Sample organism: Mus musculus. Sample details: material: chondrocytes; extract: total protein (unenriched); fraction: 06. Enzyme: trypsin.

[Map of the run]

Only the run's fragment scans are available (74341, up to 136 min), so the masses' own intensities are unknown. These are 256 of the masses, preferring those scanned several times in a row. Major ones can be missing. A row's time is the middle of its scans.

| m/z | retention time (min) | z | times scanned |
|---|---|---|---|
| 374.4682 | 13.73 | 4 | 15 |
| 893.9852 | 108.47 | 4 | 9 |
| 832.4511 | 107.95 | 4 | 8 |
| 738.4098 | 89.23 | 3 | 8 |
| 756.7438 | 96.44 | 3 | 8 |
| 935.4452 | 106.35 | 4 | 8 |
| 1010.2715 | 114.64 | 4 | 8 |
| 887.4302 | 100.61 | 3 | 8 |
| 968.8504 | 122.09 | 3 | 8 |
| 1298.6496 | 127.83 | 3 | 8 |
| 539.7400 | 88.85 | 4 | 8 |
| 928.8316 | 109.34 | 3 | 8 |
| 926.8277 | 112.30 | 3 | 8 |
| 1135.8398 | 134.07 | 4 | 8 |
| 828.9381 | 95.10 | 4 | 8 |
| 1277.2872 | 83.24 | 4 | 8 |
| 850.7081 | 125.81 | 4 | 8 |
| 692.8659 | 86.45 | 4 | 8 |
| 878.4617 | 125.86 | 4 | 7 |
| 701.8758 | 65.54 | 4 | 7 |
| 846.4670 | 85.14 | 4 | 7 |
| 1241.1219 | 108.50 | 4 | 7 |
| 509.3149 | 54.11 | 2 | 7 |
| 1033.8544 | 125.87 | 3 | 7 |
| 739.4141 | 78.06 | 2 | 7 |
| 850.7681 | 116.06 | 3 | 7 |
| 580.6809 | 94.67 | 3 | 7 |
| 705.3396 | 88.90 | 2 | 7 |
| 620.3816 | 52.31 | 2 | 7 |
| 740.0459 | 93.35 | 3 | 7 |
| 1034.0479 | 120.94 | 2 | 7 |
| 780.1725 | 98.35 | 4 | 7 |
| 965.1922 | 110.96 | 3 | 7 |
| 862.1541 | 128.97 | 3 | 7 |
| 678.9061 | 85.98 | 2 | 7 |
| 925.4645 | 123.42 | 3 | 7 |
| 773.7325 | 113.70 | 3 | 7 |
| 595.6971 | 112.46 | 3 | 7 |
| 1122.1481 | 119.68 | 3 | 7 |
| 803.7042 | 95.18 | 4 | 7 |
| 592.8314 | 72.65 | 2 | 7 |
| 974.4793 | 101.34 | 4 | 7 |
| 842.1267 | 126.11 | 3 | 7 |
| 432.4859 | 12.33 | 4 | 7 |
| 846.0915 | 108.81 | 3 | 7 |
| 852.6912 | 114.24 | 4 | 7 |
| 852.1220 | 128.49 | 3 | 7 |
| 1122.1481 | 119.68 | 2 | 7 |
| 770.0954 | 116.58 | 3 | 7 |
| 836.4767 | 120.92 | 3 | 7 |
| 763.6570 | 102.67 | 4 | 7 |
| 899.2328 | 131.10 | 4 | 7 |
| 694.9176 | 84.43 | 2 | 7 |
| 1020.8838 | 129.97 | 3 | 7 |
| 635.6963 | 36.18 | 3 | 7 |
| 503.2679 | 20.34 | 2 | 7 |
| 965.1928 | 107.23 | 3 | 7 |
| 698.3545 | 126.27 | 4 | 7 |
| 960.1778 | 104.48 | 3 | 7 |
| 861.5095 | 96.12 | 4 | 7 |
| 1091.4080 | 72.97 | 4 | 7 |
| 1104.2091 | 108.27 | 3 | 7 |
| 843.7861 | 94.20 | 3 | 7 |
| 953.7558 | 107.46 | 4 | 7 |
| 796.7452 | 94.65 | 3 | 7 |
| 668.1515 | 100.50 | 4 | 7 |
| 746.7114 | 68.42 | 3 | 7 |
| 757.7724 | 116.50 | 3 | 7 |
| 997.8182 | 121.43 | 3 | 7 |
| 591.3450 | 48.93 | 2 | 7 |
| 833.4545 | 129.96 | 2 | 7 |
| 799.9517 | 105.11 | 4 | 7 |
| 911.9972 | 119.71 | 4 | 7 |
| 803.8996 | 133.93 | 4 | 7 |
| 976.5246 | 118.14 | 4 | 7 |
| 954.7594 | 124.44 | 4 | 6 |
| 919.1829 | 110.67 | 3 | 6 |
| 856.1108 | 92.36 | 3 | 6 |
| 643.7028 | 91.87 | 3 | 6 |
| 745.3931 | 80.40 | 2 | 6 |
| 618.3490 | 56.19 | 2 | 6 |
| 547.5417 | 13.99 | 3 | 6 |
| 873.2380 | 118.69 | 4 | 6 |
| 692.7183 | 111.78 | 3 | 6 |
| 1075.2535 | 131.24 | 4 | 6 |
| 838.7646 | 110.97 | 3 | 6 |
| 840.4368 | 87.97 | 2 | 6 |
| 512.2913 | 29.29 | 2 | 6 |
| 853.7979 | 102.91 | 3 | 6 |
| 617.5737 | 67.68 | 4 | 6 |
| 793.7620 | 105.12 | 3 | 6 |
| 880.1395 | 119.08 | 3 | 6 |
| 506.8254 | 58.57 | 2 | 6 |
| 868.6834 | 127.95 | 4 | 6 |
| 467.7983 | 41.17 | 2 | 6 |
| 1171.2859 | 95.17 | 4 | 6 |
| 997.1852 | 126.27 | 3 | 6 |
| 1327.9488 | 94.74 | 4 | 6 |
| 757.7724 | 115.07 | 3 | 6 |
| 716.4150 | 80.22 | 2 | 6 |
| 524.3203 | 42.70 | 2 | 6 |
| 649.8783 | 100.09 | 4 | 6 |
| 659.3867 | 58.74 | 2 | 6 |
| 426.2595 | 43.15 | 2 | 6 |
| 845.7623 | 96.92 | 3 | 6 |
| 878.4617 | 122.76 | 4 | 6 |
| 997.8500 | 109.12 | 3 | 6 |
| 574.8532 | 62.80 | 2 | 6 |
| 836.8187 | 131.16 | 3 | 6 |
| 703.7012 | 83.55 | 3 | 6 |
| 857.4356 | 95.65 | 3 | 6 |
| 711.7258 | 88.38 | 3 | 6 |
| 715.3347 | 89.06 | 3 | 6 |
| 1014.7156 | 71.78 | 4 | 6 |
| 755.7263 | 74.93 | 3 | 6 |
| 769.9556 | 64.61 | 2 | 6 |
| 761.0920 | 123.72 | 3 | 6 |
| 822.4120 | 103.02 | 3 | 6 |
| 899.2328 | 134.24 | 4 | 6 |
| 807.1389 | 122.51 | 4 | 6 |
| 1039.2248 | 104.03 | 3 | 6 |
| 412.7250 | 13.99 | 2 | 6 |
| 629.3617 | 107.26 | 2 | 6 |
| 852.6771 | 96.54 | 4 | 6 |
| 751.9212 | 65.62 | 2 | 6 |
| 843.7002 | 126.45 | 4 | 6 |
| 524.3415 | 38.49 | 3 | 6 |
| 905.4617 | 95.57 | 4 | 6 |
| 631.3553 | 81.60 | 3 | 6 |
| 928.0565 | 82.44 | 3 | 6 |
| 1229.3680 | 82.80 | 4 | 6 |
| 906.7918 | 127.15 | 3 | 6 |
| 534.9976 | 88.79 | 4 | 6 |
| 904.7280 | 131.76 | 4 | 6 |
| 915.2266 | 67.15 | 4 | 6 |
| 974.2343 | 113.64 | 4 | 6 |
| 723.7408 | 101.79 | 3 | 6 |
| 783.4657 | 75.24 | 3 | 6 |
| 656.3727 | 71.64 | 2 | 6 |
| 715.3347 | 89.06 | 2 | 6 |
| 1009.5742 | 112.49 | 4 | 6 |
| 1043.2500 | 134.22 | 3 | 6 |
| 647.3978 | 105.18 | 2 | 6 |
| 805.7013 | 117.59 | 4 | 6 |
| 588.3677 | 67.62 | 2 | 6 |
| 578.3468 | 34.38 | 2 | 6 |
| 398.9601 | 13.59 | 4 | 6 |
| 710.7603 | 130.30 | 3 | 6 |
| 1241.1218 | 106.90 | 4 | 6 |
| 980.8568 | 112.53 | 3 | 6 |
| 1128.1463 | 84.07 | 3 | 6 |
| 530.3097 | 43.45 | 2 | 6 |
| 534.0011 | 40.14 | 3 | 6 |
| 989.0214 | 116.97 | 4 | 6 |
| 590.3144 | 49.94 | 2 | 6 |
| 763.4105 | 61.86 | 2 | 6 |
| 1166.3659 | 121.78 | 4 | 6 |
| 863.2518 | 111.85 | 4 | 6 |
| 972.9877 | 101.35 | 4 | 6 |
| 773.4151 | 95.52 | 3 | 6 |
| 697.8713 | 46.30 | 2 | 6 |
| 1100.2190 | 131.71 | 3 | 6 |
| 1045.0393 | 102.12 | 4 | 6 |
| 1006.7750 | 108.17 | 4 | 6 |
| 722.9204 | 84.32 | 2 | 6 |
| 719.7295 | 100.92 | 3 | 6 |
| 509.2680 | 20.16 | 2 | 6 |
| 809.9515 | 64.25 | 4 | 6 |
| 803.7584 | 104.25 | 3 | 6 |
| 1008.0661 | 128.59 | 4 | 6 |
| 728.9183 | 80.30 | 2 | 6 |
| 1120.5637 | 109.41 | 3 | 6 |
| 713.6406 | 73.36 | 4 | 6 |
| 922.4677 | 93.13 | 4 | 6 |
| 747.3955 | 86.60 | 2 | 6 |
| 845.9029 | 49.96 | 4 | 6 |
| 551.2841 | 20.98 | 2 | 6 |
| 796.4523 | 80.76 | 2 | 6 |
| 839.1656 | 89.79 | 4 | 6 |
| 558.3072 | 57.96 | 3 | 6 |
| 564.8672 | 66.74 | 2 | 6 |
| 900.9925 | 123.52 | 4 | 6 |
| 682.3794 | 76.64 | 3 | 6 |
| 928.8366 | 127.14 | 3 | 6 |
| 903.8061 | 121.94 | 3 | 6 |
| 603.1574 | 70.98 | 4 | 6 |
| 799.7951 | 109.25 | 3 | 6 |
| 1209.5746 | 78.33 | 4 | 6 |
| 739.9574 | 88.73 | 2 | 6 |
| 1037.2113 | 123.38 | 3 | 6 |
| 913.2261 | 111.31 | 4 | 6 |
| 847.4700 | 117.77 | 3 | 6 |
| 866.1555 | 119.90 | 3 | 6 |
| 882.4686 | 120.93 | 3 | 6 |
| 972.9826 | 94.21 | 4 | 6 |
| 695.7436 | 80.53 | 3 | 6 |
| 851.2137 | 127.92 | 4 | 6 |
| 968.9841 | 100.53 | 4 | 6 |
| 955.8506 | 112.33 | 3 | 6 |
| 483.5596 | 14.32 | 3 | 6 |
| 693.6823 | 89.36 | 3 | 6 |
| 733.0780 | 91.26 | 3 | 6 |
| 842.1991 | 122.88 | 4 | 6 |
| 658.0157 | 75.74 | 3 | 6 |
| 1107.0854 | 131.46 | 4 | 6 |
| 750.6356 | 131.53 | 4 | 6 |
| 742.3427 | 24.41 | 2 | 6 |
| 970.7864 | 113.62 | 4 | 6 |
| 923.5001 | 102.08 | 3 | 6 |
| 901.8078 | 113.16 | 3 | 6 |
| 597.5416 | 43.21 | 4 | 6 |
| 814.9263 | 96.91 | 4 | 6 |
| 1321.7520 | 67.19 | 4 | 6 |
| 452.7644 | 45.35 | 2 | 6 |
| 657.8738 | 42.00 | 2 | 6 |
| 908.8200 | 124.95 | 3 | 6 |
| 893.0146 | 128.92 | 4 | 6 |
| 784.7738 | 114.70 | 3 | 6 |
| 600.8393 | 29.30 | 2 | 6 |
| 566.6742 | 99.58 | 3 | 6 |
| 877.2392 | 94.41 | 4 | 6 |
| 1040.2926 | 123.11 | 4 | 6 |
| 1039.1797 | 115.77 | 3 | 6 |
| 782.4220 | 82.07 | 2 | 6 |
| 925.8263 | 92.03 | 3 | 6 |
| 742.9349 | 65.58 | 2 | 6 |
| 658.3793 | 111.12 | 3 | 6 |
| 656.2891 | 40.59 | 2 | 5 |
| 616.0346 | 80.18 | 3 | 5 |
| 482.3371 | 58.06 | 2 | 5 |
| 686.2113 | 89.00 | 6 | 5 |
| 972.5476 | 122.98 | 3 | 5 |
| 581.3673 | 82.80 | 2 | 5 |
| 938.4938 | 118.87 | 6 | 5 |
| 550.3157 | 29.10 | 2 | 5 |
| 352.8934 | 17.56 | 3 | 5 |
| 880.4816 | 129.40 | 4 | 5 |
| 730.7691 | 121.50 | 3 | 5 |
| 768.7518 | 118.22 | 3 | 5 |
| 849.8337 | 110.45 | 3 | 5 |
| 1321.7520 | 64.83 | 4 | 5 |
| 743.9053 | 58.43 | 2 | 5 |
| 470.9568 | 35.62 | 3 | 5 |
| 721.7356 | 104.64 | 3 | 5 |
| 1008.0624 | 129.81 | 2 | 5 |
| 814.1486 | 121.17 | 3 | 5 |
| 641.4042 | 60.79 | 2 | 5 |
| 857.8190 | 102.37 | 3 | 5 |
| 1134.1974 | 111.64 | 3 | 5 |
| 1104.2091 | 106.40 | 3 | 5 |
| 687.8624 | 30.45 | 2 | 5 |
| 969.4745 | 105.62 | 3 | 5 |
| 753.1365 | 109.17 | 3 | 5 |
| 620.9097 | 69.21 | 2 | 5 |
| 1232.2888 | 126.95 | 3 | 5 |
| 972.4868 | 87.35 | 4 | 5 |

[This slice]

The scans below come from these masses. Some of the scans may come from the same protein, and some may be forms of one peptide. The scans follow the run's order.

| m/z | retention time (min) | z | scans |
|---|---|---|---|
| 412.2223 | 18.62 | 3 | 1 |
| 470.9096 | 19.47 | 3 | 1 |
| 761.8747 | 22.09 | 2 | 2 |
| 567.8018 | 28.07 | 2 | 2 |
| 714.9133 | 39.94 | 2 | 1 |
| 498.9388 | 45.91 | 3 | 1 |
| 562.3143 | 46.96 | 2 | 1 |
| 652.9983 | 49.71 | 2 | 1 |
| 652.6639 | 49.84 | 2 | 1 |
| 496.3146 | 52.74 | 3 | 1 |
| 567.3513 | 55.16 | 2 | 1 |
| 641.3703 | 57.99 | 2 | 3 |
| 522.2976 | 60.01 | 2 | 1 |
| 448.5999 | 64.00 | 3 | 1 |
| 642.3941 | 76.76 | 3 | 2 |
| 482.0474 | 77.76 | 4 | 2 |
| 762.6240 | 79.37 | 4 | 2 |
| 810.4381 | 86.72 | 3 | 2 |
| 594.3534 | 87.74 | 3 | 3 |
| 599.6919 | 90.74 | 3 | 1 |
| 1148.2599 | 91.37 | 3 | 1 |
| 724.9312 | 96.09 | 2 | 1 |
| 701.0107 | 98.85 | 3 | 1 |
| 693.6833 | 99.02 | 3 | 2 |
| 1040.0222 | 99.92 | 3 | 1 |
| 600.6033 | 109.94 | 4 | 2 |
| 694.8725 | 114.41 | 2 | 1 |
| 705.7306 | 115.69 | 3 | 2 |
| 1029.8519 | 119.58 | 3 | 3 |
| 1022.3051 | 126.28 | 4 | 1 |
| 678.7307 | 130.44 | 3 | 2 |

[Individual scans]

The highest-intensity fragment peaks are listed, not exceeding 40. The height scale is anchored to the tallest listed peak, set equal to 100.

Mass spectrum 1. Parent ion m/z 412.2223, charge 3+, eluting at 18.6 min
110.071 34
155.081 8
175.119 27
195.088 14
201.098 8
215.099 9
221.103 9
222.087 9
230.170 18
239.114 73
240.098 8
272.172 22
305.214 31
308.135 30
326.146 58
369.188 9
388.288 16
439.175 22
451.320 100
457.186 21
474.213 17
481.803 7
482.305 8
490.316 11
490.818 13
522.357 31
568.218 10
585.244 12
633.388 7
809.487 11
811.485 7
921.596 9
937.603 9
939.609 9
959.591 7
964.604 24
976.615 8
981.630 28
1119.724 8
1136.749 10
Possible identities: {"THSMQQAK(tmtpro)": "99%"}
From: Oxidation resistance protein 1 (Oxr1, Q4KMM3)
Assignments: Imm-H = 110.07; b2-H2O = 221.10; b2 = 239.11; whole tag = 305.21; b3-H2O = 308.14; b3 = 326.15; b4-H2O = 439.18; y1 = 451.32; b4 = 457.19; y2 = 522.36; b5-NH3 = 568.22; b5 = 585.24; y3-NH3 = 633.39

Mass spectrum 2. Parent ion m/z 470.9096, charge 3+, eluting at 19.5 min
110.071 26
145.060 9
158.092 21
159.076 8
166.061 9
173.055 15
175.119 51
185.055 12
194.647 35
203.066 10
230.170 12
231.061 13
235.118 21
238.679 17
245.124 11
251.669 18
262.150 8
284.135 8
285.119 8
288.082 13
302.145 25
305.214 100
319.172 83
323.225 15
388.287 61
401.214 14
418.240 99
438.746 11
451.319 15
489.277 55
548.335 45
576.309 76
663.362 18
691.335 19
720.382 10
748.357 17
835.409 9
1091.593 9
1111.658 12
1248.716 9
Possible identities: {"(tmtpro)-KDDGDSAVGSR": "70%", "K(tmtpro)DDGDSAVGSR": "30%"}
The doubt is over which residue is modified.
From: Enhancer of mRNA-decapping protein 4 (Edc4, Q3UJB9)
Assignments for the leading candidate: internal GS = 145.06; y1-NH3 = 158.09; internal SA = 159.08; internal DG = 173.06; y1 = 175.12; internal DS-H2O = 185.06; internal DS = 203.07; internal DD = 231.06; y2-NH3 = 245.12; y2 = 262.15; internal DDG = 288.08; y3-NH3 = 302.15; whole tag = 305.21; y3 = 319.17; y4-NH3 = 401.21; y4 = 418.24; y5 = 489.28; b2 = 548.34; y6 = 576.31; b3 = 663.36; y7 = 691.34; b4 = 720.38; y8 = 748.36; b5 = 835.41

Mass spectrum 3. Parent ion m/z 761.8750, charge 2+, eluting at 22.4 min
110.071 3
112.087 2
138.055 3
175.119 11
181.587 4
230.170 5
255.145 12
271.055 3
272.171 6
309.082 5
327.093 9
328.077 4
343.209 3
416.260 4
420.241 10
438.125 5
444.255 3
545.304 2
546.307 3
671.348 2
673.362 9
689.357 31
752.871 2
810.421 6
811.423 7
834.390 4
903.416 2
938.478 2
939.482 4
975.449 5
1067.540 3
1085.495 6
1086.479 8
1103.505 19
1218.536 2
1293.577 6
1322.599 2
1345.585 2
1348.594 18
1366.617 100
Possible identities: {"(tmtpro)-DQGNDSASTAPR": "99%"}
From: Oxidation resistance protein 1 (Oxr1, Q4KMM3)
Assignments: Imm-R-NH3 = 112.09; y1 = 175.12; y2-NH3 = 255.15; y2 = 272.17; y3 = 343.21; b1 = 420.24; y4 = 444.26; y7-H2O = 671.35; y7 = 689.36; parent-H2O 2+ = 752.87; b5 = 834.39; b6-H2O = 903.42; y10 = 975.45; y11-H2O = 1085.50; y11-NH3 = 1086.48; y11 = 1103.51

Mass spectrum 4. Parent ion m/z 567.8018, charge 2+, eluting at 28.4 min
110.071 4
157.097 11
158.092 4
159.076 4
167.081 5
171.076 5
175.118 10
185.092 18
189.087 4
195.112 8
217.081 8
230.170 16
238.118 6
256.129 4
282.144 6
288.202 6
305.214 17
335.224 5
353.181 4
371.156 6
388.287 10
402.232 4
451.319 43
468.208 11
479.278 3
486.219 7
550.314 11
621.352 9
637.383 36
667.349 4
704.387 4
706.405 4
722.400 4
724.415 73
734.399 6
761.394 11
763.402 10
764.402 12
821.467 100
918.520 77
Possible identities: {"TDPPSADK(tmtpro)": "98%"}
From: GrpE protein homolog (Grpel1, Q3UTB8)
Assignments: internal PS-CO = 157.10; internal SA = 159.08; internal PS-H2O = 167.08; internal PS = 185.09; a2 = 189.09; internal PP = 195.11; b2 = 217.08; internal PSA-H2O = 238.12; internal PSA = 256.13; internal PPS = 282.14; whole tag = 305.21; internal PPSA = 353.18; internal PSAD = 371.16; y5-H2O 2+ = 402.23; y1 = 451.32; internal PPSAD = 468.21; y3 = 637.38; y4-H2O = 706.41; y4 = 724.42; y5 = 821.47; y6 = 918.52

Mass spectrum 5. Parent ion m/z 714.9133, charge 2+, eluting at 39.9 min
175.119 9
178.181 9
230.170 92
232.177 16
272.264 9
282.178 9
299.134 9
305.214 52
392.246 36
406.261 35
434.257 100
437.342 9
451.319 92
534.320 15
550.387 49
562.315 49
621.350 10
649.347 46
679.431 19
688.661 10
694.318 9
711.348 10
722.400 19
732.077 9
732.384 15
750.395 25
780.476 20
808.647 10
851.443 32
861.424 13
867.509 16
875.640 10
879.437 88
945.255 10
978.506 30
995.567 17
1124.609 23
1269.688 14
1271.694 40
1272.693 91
Possible identities: {"(tmtpro)-EQSTEVK(tmtpro)": "99%"}
From: Oxidation resistance protein 1 (Oxr1, Q4KMM3)
Assignments: whole tag = 305.21; a1 = 406.26; b1 = 434.26; y1 = 451.32; a2 = 534.32; y2 = 550.39; b2 = 562.32; a3 = 621.35; b3 = 649.35; y3 = 679.43; a4 = 722.40; b4-H2O = 732.38; b4 = 750.40; y4 = 780.48; a5 = 851.44; b5-H2O = 861.42; y5 = 867.51; b5 = 879.44; b6 = 978.51; y6 = 995.57

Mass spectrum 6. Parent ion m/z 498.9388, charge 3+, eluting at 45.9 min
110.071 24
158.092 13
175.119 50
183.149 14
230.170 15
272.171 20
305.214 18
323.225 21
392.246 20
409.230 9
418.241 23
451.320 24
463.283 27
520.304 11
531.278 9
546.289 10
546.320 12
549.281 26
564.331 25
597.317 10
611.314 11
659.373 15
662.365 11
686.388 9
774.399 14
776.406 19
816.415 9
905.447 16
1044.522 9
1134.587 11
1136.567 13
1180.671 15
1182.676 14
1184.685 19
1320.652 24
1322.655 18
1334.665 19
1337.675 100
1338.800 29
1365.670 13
Possible identities: {"(tmtpro)-ERENLMGSVR": "99%"}
From: Golgi SNAP receptor complex member 1 (Gosr1, O88630)
Assignments: y1-NH3 = 158.09; y1 = 175.12; whole tag = 305.21; y4 = 418.24; y9 2+ = 531.28; y5 = 549.28; b8 2+ = 611.31; y6 = 662.37; y7 = 776.41; b4-NH3 = 816.42; y8 = 905.45; y9-NH3 = 1044.52; b7 = 1134.59

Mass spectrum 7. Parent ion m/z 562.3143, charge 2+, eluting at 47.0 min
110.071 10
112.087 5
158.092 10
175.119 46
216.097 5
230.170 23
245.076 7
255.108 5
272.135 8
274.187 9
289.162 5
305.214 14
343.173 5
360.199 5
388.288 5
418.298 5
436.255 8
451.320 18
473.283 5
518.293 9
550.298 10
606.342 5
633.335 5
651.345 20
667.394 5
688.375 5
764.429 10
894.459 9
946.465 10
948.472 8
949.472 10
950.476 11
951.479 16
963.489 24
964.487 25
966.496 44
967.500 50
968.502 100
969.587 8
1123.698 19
Possible identities: {"(tmtpro)-MNTLANR": "99%"}
From: Golgi SNAP receptor complex member 1 (Gosr1, O88630)
Assignments: Imm-R-NH3 = 112.09; y1-NH3 = 158.09; y1 = 175.12; y2-NH3 = 272.14; y2 = 289.16; whole tag = 305.21; y3-NH3 = 343.17; y3 = 360.20; b1 = 436.26; y4 = 473.28; b2 = 550.30; b3-H2O = 633.34; b3 = 651.35; y6 = 688.38; b4 = 764.43

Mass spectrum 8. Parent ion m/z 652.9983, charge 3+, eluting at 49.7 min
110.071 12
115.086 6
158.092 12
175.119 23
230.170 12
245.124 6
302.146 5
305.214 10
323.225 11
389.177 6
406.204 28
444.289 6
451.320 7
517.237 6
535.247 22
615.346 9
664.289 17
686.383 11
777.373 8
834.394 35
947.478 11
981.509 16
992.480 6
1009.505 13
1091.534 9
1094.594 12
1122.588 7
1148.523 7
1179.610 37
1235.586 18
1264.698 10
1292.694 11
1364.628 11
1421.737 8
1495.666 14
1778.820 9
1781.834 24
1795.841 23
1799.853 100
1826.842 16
Possible identities: {"(tmtpro)-RMEGSGSLGLEESGSR selected as M+1": "99%"}
From: Nuclear inhibitor of protein phosphatase 1 (Ppp1r8, Q8R3G1)
Assignments: y1-NH3 = 158.09; y1 = 175.12; y2-NH3 = 245.12; y3-NH3 = 302.15; whole tag = 305.21; y4-NH3 = 389.18; y4 = 406.20; y5-H2O = 517.24; y5 = 535.25; y6 = 664.29; y7 = 777.37; y8 = 834.39; y9 = 947.48; a7 = 981.51; b7-NH3 = 992.48; b7 = 1009.51; y11 = 1091.53; a8 = 1094.59; b8 = 1122.59; b9 = 1179.61; y13 = 1235.59; a10 = 1264.70; b10 = 1292.69; y14 = 1364.63; b11 = 1421.74; y15 = 1495.67

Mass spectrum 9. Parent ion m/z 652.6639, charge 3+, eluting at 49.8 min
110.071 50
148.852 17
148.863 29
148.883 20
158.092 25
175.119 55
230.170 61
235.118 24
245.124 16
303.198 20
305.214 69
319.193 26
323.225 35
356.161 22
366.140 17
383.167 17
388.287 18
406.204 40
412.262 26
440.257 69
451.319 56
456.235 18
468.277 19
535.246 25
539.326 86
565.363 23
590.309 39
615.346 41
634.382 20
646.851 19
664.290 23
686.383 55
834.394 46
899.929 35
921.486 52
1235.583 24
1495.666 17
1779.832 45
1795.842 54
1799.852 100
Possible identities: {"(tmtpro)-RMEGSGSLGLEESGSR": "99%"}
From: Nuclear inhibitor of protein phosphatase 1 (Ppp1r8, Q8R3G1)
Assignments: y1-NH3 = 158.09; y1 = 175.12; y2-NH3 = 245.12; whole tag = 305.21; y4 = 406.20; y5 = 535.25; b9 2+ = 590.31; b10 2+ = 646.85; y6 = 664.29; y8 = 834.39; y13 = 1235.58; y15 = 1495.67

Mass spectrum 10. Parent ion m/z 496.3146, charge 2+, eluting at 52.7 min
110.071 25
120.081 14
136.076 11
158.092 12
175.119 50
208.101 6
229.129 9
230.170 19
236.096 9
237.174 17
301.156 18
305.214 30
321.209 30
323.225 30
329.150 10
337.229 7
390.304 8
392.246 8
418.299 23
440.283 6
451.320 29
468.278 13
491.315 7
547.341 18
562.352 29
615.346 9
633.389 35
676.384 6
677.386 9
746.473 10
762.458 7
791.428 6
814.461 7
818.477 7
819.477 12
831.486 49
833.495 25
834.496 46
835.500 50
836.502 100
Possible identities: {"(tmtpro)-LGGTLAR": "30%", "(tmtpro)-VSAALAR": "25%"}
The evidence is split between these peptides.
Assignments for the leading candidate: y1-NH3 = 158.09; y1 = 175.12; y2-NH3 = 229.13; whole tag = 305.21; a1 = 390.30; b1 = 418.30; b4 = 633.39; b5 = 746.47

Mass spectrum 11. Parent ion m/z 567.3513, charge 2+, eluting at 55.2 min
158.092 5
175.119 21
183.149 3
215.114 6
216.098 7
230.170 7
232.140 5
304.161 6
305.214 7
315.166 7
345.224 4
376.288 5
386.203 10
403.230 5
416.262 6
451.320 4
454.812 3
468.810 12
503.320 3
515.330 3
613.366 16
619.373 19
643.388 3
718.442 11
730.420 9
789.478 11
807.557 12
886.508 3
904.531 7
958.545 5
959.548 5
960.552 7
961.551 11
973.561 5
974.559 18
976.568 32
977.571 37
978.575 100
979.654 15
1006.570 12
Possible identities: {"(tmtpro)-VSQVAIGR": "99%"}
From: UDP-glucose 4-epimerase (Gale, Q8R059)
Assignments: y1-NH3 = 158.09; y1 = 175.12; y2-NH3 = 215.11; y2 = 232.14; whole tag = 305.21; internal SQV = 315.17; y3 = 345.22; a1 = 376.29; internal SQVA = 386.20; y4 = 416.26; y5 = 515.33; b3 = 619.37; y6 = 643.39; b4 = 718.44; y7 = 730.42; b5 = 789.48

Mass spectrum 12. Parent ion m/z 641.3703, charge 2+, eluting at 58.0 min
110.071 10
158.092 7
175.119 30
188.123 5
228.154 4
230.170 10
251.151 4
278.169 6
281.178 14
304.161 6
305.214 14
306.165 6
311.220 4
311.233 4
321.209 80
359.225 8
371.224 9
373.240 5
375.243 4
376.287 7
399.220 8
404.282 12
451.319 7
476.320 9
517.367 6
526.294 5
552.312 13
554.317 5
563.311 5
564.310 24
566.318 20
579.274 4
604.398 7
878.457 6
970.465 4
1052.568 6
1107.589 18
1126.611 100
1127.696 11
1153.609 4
Possible identities: {"(tmtpro)-VISVSTSER": "99%"}
From: Enhancer of mRNA-decapping protein 4 (Edc4, Q3UJB9)
Assignments: y1-NH3 = 158.09; y1 = 175.12; y2 = 304.16; whole tag = 305.21; a1 = 376.29; b1 = 404.28; b2 = 517.37; y5 = 579.27; b3 = 604.40; y8 = 878.46

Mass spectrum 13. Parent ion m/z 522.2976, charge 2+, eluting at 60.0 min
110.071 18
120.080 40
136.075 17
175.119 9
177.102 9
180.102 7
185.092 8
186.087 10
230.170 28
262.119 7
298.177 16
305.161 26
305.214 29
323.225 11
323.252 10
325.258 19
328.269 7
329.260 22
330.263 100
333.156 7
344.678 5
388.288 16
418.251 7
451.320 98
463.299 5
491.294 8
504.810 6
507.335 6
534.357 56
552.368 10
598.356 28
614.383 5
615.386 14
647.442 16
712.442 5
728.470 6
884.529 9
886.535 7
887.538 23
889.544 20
Possible identities: {"AGGFLM(ox)K(tmtpro)": "98%"}
From: Phosphoglycerate kinase 1 (Pgk1, P09411)
Assignments: Imm-F = 120.08; b3 = 186.09; internal GGF = 262.12; a4 = 305.16; whole tag = 305.21; b4 = 333.16; y1 = 451.32; y2-CH4SO = 534.36; y2 = 598.36; y3-CH4SO = 647.44

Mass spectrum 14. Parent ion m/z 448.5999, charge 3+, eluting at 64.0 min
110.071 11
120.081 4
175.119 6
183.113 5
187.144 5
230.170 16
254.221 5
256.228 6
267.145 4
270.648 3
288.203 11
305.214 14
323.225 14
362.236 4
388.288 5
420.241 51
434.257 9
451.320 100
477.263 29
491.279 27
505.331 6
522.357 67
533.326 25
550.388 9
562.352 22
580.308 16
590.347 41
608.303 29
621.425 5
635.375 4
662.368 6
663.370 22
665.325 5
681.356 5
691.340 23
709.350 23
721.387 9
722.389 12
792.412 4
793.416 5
Possible identities: {"(tmtpro)-DGMTIAK(tmtpro)": "99%"}
From: Aldehyde dehydrogenase, mitochondrial (Aldh2, P47738)
Assignments: whole tag = 305.21; b1 = 420.24; y1 = 451.32; b2 = 477.26; y2-NH3 = 505.33; y2 = 522.36; a3 = 580.31; b3 = 608.30; a4 = 681.36; b4-H2O = 691.34; b4 = 709.35

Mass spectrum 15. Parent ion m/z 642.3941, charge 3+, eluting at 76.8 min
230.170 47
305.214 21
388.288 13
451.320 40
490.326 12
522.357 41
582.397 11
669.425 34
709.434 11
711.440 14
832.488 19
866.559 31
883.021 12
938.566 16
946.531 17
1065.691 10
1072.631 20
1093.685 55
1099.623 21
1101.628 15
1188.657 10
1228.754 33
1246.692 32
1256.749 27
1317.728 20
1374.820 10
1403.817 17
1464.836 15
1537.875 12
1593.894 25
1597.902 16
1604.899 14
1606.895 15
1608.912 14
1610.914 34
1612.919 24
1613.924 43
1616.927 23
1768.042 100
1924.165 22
Possible identities: {"(tmtpro)-K(tmtpro)ELNYFAK(tmtpro)": "99%"}
From: Phosphoglycerate kinase 1 (Pgk1, P09411)
Assignments: whole tag = 305.21; y1 = 451.32; b3 2+ = 490.33; y2 = 522.36; y3 = 669.43; y4 = 832.49; b2 = 866.56; y5 = 946.53; a4 = 1065.69; b4 = 1093.69; y7 = 1188.66; a5 = 1228.75; b5 = 1256.75; b6 = 1403.82

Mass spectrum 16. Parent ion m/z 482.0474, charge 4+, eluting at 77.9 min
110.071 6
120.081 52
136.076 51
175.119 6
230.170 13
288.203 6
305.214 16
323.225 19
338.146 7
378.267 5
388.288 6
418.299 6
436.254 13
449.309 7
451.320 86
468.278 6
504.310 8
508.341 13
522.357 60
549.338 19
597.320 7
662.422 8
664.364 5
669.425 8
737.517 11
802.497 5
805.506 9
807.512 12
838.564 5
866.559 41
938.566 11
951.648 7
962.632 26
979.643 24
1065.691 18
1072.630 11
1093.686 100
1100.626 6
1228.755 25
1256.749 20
Same neutral mass as scan 15, in a different charge state. Recurring here: that scan's b2, b4, b5, y1, y2 and y3.
Possible identities: {"(tmtpro)-K(tmtpro)ELNYFAK(tmtpro)": "99%"}
From: Phosphoglycerate kinase 1 (Pgk1, P09411)
Assignments: Imm-F = 120.08; Imm-Y = 136.08; whole tag = 305.21; y1 = 451.32; y2 = 522.36; y3 = 669.43; b1 = 737.52; a2 = 838.56; b2 = 866.56; a3 = 951.65; b3 = 979.64; a4 = 1065.69; b4 = 1093.69; a5 = 1228.76; b5 = 1256.75

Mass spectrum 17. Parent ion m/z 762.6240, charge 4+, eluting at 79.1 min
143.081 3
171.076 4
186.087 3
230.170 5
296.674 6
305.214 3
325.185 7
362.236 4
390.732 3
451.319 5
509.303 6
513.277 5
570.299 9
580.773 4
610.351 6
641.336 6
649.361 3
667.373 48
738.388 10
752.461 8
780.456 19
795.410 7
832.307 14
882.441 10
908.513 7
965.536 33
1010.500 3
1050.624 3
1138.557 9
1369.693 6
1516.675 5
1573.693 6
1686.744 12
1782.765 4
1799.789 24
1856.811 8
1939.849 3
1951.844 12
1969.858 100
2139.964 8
Possible identities: not identified

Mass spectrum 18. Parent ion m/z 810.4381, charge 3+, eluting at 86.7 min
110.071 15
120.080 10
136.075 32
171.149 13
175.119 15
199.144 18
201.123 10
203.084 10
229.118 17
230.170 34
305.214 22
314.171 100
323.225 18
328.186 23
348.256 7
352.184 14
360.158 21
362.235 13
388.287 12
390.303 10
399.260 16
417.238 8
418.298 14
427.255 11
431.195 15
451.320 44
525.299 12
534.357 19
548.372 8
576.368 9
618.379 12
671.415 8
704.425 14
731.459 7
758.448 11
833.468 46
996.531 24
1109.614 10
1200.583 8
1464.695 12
Possible identities: {"(tmtpro)-LGTQEYLQQLESHM(ox)K(tmtpro)": "99%"}
From: Enhancer of mRNA-decapping protein 4 (Edc4, Q3UJB9)
Assignments: Imm-H = 110.07; Imm-Y = 136.08; whole tag = 305.21; a1 = 390.30; b1 = 418.30; y1 = 451.32; y2-CH4SO = 534.36; a3 = 548.37; b3 = 576.37; y3-CH4SO = 671.42; b4 = 704.43; y4-CH4SO = 758.45; b5 = 833.47; b6 = 996.53; b7 = 1109.61

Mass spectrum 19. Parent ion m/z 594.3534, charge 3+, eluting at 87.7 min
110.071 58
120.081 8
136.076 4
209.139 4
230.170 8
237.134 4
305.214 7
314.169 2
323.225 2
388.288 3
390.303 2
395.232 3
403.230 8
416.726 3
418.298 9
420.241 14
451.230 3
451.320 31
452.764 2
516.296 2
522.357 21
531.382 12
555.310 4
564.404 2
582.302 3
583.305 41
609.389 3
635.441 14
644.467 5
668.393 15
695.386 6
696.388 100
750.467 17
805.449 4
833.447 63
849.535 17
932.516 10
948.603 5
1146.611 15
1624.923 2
Possible identities: {"(tmtpro)-DYIHVVDLAK(tmtpro)": "99%"}
From: UDP-glucose 4-epimerase (Gale, Q8R059)
Assignments: Imm-H = 110.07; Imm-Y = 136.08; internal HV-CO = 209.14; internal HV = 237.13; whole tag = 305.21; internal VVD = 314.17; b1 = 420.24; internal HVVD = 451.23; y1 = 451.32; b6 2+ = 516.30; y2 = 522.36; a2 = 555.31; b2 = 583.31; y3 = 635.44; a3 = 668.39; b3 = 696.39; y4 = 750.47; a4 = 805.45; b4 = 833.45; y5 = 849.54; b5 = 932.52; y6 = 948.60; b7 = 1146.61

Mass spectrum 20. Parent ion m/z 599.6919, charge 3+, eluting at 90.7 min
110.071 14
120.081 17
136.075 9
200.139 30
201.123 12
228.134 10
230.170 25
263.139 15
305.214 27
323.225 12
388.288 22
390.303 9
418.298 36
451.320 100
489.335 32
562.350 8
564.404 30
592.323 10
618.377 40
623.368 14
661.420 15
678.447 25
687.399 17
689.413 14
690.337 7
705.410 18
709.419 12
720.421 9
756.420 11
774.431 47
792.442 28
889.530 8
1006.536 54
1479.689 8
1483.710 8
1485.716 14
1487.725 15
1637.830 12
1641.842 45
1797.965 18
Possible identities: {"(tmtpro)-LAESSVDLNLK(tmtpro)": "99%"}
From: Ubiquitin-like modifier-activating enzyme ATG7 (Atg7, Q9D906)
Assignments: internal LN-CO = 200.14; internal LN = 228.13; whole tag = 305.21; a1 = 390.30; b1 = 418.30; y1 = 451.32; b2 = 489.34; y2 = 564.40; b3 = 618.38; y3-NH3 = 661.42; y3 = 678.45; b4-H2O = 687.40; b4 = 705.41; b5-H2O = 774.43; b5 = 792.44; y5-NH3 = 889.53; b7 = 1006.54

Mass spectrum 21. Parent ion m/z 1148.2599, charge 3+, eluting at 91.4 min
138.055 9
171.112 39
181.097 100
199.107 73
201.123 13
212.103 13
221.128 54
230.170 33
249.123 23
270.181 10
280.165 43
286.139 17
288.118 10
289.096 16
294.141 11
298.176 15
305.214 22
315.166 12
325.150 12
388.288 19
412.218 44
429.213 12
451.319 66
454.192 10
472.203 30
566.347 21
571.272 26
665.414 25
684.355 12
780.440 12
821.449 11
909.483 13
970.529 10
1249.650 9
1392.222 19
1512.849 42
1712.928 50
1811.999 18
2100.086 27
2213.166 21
Possible identities: {"TFPTVNPSTGEVIC(cam)QVAEGNK(tmtpro)EDVDK(tmtpro)": "99%"}
From: Aldehyde dehydrogenase, mitochondrial (Aldh2, P47738)
Assignments: internal VA = 171.11; internal PT-H2O = 181.10; internal PT = 199.11; internal TV = 201.12; internal NP = 212.10; a2 = 221.13; b2 = 249.12; internal PTV-H2O = 280.17; internal PST = 286.14; internal TGE = 288.12; internal C(cam)Q = 289.10; internal PTV = 298.18; whole tag = 305.21; internal TVN = 315.17; internal PTVN = 412.22; b4-H2O = 429.21; y1 = 451.32; internal PSTGE = 472.20; y2 = 566.35; internal PSTGEV = 571.27; y3 = 665.41; y4 = 780.44; y9 2+ = 821.45; y5 = 909.48; y12 2+ = 970.53; y17 2+ = 1249.65; y20 2+ = 1392.22; y8 = 1512.85; y10 = 1712.93; y11 = 1812.00; y13 = 2100.09; y14 = 2213.17

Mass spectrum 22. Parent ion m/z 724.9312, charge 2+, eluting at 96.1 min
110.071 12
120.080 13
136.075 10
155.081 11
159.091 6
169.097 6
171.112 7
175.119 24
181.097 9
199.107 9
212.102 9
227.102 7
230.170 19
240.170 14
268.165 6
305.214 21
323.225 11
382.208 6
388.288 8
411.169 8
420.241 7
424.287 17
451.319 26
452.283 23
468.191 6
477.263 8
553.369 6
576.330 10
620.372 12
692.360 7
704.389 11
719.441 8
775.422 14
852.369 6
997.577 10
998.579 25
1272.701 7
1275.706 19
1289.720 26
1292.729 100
Possible identities: {"(tmtpro)-FPAVNSLIQR": "90%"}
From: Golgi SNAP receptor complex member 1 (Gosr1, O88630)
Assignments: Imm-F = 120.08; y1 = 175.12; whole tag = 305.21; a1 = 424.29; b1 = 452.28; b3 = 620.37; b4 = 719.44; y9 = 997.58

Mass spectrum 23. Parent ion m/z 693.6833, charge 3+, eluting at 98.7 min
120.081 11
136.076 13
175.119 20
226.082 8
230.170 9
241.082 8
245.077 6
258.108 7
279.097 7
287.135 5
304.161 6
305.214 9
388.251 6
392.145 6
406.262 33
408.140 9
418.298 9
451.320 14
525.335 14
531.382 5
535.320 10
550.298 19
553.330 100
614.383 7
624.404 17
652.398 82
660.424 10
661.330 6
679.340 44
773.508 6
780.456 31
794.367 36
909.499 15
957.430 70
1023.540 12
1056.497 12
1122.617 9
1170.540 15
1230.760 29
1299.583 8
Possible identities: {"(tmtpro)-TFVQENVYDEFVER": "99%"}
From: Aldehyde dehydrogenase, mitochondrial (Aldh2, P47738)
Assignments: Imm-F = 120.08; Imm-Y = 136.08; y1 = 175.12; internal DE = 245.08; internal QE = 258.11; internal YD = 279.10; y2-NH3 = 287.14; y2 = 304.16; whole tag = 305.21; internal DEF = 392.15; b1 = 406.26; internal YDE = 408.14; a2 = 525.34; b2-H2O = 535.32; y4 = 550.30; b2 = 553.33; a3 = 624.40; b3 = 652.40; y5-H2O = 661.33; y5 = 679.34; b4 = 780.46; y6 = 794.37; b5 = 909.50; y7 = 957.43; b6 = 1023.54; y8 = 1056.50; b7 = 1122.62; y9 = 1170.54; y10 = 1299.58

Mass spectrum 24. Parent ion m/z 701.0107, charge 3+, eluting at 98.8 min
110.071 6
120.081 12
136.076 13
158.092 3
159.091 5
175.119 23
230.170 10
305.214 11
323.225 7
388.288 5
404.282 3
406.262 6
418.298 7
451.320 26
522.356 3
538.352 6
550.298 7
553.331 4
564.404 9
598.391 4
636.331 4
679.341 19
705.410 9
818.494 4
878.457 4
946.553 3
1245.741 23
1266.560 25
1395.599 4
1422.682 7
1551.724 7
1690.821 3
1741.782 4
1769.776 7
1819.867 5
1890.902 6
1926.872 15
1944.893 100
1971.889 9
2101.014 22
Possible identities: {"(tmtpro)-TFVQENVYDEFVER with a sodium ion in place of a proton (+21.982 Da) (unlocalised)": "40%"}
From: Aldehyde dehydrogenase, mitochondrial (Aldh2, P47738), if the peptide is right
Assignments: Imm-F = 120.08; Imm-Y = 136.08; y1-NH3 = 158.09; y1 = 175.12; whole tag = 305.21; b1 = 406.26; y4 = 550.30; b2 = 553.33; y5 = 679.34; b9 = 1422.68; b10 = 1551.72; parent = 2101.01

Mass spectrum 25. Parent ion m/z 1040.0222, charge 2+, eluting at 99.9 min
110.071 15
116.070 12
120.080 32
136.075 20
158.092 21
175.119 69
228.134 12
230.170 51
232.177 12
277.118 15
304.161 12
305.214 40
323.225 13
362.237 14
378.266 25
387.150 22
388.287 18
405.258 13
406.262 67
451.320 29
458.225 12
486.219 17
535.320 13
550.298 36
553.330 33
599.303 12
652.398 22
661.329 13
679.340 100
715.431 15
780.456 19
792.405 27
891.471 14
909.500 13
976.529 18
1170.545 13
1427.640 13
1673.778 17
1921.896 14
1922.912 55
The same neutral mass as scan 23, in a different charge state. The peaks in common include that scan's b3, b4, b5, y1, y2, y4, y5 and y9.
Possible identities: {"(tmtpro)-TFVQENVYDEFVER": "99%"}
From: Aldehyde dehydrogenase, mitochondrial (Aldh2, P47738)
Assignments: Imm-F = 120.08; Imm-Y = 136.08; y1-NH3 = 158.09; y1 = 175.12; internal VQ = 228.13; internal EF = 277.12; y2 = 304.16; whole tag = 305.21; a1 = 378.27; b1 = 406.26; b2-H2O = 535.32; y4 = 550.30; b2 = 553.33; b3 = 652.40; y5-H2O = 661.33; y5 = 679.34; b4 = 780.46; b5 = 909.50; y9 = 1170.55; y11 = 1427.64; y13 = 1673.78

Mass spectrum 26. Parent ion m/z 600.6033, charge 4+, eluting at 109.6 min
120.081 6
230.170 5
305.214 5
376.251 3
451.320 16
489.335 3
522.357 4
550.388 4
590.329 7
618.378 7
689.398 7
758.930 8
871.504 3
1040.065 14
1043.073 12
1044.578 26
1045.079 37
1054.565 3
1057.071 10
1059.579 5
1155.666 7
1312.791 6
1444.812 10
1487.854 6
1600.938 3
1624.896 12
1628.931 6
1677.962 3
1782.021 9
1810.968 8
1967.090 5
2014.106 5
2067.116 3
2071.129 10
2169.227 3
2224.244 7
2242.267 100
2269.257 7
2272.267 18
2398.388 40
Possible identities: unknown

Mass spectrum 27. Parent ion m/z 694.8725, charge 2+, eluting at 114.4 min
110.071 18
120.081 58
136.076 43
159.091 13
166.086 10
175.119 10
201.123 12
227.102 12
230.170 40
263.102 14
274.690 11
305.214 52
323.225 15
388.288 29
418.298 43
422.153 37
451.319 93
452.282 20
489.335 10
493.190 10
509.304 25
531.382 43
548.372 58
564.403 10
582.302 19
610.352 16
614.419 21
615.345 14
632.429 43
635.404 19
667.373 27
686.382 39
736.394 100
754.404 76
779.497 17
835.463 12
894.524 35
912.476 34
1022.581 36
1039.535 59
Possible identities: {"(tmtpro)-GFTGSVADLAF": "98%"}
From: Enhancer of mRNA-decapping protein 4 (Edc4, Q3UJB9)
Assignments: Imm-F = 120.08; y1 = 166.09; whole tag = 305.21; b2 = 509.30; b3 = 610.35; b4 = 667.37; b5-H2O = 736.39; b5 = 754.40; b6-H2O = 835.46; b8 = 1039.54

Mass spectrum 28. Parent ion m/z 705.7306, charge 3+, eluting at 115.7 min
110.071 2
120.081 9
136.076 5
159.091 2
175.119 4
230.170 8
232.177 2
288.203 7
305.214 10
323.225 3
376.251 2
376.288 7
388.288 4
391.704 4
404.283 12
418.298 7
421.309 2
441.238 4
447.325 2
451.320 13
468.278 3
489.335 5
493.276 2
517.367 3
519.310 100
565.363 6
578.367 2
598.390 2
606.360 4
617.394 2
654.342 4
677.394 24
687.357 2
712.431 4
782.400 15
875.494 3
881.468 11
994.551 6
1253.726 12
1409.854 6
Possible identities: {"(tmtpro)-YGEQVLFVYFNK(tmtpro)": "99%"}
From: Sideroflexin-2 (Sfxn2, Q925N2)
Assignments: Imm-F = 120.08; Imm-Y = 136.08; whole tag = 305.21; y1 = 451.32; b1 = 468.28; y2 = 565.36; b3 = 654.34; y3 = 712.43; b4 = 782.40; y4 = 875.49; b5 = 881.47; b6 = 994.55

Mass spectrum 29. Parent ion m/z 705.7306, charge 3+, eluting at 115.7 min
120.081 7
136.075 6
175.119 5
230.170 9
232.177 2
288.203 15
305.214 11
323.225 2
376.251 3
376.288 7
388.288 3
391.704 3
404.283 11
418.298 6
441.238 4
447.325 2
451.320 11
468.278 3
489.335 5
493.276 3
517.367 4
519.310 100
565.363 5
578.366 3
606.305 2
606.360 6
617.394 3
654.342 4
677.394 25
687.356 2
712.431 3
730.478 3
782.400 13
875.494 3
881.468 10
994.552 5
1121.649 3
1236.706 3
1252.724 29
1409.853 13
Same precursor as scan 28 and at about the same time. The peaks in common include scan 28's b3, b4, b5, b6, y1, y2, y3 and y4.
Possible identities: {"(tmtpro)-YGEQVLFVYFNK(tmtpro)": "99%"}
From: Sideroflexin-2 (Sfxn2, Q925N2)
Assignments: Imm-F = 120.08; Imm-Y = 136.08; whole tag = 305.21; y1 = 451.32; b1 = 468.28; y2 = 565.36; b3 = 654.34; y3 = 712.43; b4 = 782.40; y4 = 875.49; b5 = 881.47; b6 = 994.55

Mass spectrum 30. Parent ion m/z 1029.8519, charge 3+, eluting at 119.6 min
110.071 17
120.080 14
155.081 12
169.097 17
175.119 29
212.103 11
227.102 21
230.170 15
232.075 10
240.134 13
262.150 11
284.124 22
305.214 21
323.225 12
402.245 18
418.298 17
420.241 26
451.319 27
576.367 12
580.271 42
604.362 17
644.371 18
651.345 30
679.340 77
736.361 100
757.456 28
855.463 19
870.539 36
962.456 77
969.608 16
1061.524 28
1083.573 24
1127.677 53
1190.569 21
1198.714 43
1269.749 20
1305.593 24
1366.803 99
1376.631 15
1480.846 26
Possible identities: {"(tmtpro)-DC(cam)VGPEVEN(deam)AC(cam)ANPAAGTVILLENLR": "99%"}
From: Phosphoglycerate kinase 1 (Pgk1, P09411)
Assignments: internal GP = 155.08; internal PA = 169.10; y1 = 175.12; internal NP = 212.10; internal PE = 227.10; internal AC(cam) = 232.08; internal PAA = 240.13; internal GPE = 284.12; whole tag = 305.21; y3 = 402.25; b1 = 420.24; b2 = 580.27; y5 = 644.37; a3 = 651.35; b3 = 679.34; b4 = 736.36; y6 = 757.46; y7 = 870.54; b6 = 962.46; y8 = 969.61; b7 = 1061.52; y10 = 1127.68; b8 = 1190.57; y11 = 1198.71; y12 = 1269.75; b9 = 1305.59; y13 = 1366.80; b10 = 1376.63; y14 = 1480.85

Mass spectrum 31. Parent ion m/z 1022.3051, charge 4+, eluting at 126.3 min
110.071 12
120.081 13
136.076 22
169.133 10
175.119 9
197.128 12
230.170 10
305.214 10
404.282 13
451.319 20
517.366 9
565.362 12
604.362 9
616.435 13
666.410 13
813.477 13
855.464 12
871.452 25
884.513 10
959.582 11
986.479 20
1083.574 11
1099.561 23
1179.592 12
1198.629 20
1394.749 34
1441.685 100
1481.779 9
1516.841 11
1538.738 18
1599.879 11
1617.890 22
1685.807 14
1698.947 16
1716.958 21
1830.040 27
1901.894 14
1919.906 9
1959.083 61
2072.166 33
Possible identities: {"(tmtpro)-VLVTGGAGYIGSHTVLELLEAGYSPVVIDNFHNAIR": "90%"}
From: UDP-glucose 4-epimerase (Gale, Q8R059)
Assignments: Imm-H = 110.07; Imm-F = 120.08; Imm-Y = 136.08; internal PV-CO = 169.13; y1 = 175.12; internal PV = 197.13; whole tag = 305.21; b1 = 404.28; b2 = 517.37; b3 = 616.44; y7 = 871.45; b8 = 959.58; y8 = 986.48; y9 = 1099.56; y10 = 1198.63; y12 = 1394.75; y13 = 1481.78; b13 = 1516.84; b14-H2O = 1599.88; b14 = 1617.89; b15-H2O = 1698.95; b15 = 1716.96; b16 = 1830.04; b17 = 1959.08; b18 = 2072.17

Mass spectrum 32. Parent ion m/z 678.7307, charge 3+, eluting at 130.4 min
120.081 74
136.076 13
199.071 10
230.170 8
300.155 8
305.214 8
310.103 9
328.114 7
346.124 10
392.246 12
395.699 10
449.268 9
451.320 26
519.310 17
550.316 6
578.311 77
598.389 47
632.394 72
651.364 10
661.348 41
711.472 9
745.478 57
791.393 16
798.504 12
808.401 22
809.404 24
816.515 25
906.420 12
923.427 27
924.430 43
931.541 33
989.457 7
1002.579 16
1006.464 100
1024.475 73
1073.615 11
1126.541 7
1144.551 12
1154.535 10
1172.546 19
Possible identities: {"(tmtpro)-VDIIADAAYSIFK(tmtpro)": "99%"}
From: Hydroxysteroid dehydrogenase-like protein 2 (Hsdl2, Q2TPA8)
Assignments: Imm-F = 120.08; Imm-Y = 136.08; internal IAD = 300.16; whole tag = 305.21; y1 = 451.32; b2 = 519.31; y2 = 598.39; b3 = 632.39; y3 = 711.47; b4 = 745.48; y4 = 798.50; b5 = 816.52; b6 = 931.54; b7 = 1002.58; b8 = 1073.62

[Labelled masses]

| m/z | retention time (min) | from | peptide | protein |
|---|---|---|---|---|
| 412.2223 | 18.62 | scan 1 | THSMQQAK(tmtpro) | Oxr1 |
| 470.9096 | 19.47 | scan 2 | (tmtpro)-KDDGDSAVGSR (site uncertain) | Edc4 |
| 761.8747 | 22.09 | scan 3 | (tmtpro)-DQGNDSASTAPR | Oxr1 |
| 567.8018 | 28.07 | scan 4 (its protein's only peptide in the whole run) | TDPPSADK(tmtpro) | Grpel1 (rests on one peptide) |
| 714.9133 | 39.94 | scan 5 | (tmtpro)-EQSTEVK(tmtpro) | Oxr1 |
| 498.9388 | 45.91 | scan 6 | (tmtpro)-ERENLMGSVR | Gosr1 |
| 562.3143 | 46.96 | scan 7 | (tmtpro)-MNTLANR | Gosr1 |
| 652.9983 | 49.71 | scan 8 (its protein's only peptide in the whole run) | (tmtpro)-RMEGSGSLGLEESGSR selected as M+1 | Ppp1r8 (rests on one peptide) |
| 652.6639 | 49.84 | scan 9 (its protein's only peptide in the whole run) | (tmtpro)-RMEGSGSLGLEESGSR | Ppp1r8 (rests on one peptide) |
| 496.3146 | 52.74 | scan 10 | (tmtpro)-LGGTLAR (only a guess) | - |
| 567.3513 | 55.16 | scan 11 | (tmtpro)-VSQVAIGR | Gale |
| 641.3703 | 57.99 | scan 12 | (tmtpro)-VISVSTSER | Edc4 |
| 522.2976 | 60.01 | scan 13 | AGGFLM(ox)K(tmtpro) | Pgk1 |
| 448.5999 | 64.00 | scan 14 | (tmtpro)-DGMTIAK(tmtpro) | Aldh2 |
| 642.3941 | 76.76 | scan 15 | (tmtpro)-K(tmtpro)ELNYFAK(tmtpro) | Pgk1 |
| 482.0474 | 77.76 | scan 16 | (tmtpro)-K(tmtpro)ELNYFAK(tmtpro) | Pgk1 |
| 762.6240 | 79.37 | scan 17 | unlabelled | - |
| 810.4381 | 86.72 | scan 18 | (tmtpro)-LGTQEYLQQLESHM(ox)K(tmtpro) | Edc4 |
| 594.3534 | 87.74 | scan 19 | (tmtpro)-DYIHVVDLAK(tmtpro) | Gale |
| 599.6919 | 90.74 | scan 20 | (tmtpro)-LAESSVDLNLK(tmtpro) | Atg7 |
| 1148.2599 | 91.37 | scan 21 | TFPTVNPSTGEVIC(cam)QVAEGNK(tmtpro)EDVDK(tmtpro) | Aldh2 |
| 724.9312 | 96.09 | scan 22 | (tmtpro)-FPAVNSLIQR | Gosr1 |
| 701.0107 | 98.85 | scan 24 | (tmtpro)-TFVQENVYDEFVER with a sodium ion in place of a proton (+21.982 Da); the site is not settled (only a guess) | Aldh2, if the peptide is right |
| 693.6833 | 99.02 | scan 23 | (tmtpro)-TFVQENVYDEFVER | Aldh2 |
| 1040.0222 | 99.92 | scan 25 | (tmtpro)-TFVQENVYDEFVER | Aldh2 |
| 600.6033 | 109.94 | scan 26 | unlabelled | - |
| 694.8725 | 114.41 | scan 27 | (tmtpro)-GFTGSVADLAF | Edc4 |
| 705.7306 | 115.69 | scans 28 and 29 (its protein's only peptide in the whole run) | (tmtpro)-YGEQVLFVYFNK(tmtpro) | Sfxn2 (rests on one peptide) |
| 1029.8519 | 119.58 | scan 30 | (tmtpro)-DC(cam)VGPEVEN(deam)AC(cam)ANPAAGTVILLENLR | Pgk1 |
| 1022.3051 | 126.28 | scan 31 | (tmtpro)-VLVTGGAGYIGSHTVLELLEAGYSPVVIDNFHNAIR | Gale |
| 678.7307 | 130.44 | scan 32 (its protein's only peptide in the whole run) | (tmtpro)-VDIIADAAYSIFK(tmtpro) | Hsdl2 (rests on one peptide) |

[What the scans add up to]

- Scans 1, 3 and 5: 3 peptides of Oxidation resistance protein 1 (Oxr1, Q4KMM3). These scans cover residues 318-329, 432-438 and 501-508 of its 866 residues.
- Scans 2, 12, 18 and 27: 4 peptides of Enhancer of mRNA-decapping protein 4 (Edc4, Q3UJB9). These scans cover residues 161-169, 174-184, 932-942 and 1148-1162 of its 1406 residues.
- Scans 6, 7 and 22: 3 peptides of Golgi SNAP receptor complex member 1 (Gosr1, O88630). These scans cover residues 134-143 and 205-221 of its 250 residues.
- Scans 11, 19 and 31: 3 peptides of UDP-glucose 4-epimerase (Gale, Q8R059). These scans cover residues 4-39, 211-218 and 239-248 of its 347 residues.
- Scans 13, 15, 16 and 30: 3 peptides of Phosphoglycerate kinase 1 (Pgk1, P09411). These scans cover residues 98-123 and 185-199 of its 417 residues.
- Scans 14, 21, 23 and 25: 3 peptides of Aldehyde dehydrogenase, mitochondrial (Aldh2, P47738). These scans cover residues 55-80, 327-340 and 410-416 of its 519 residues. Scan 24 may belong here too.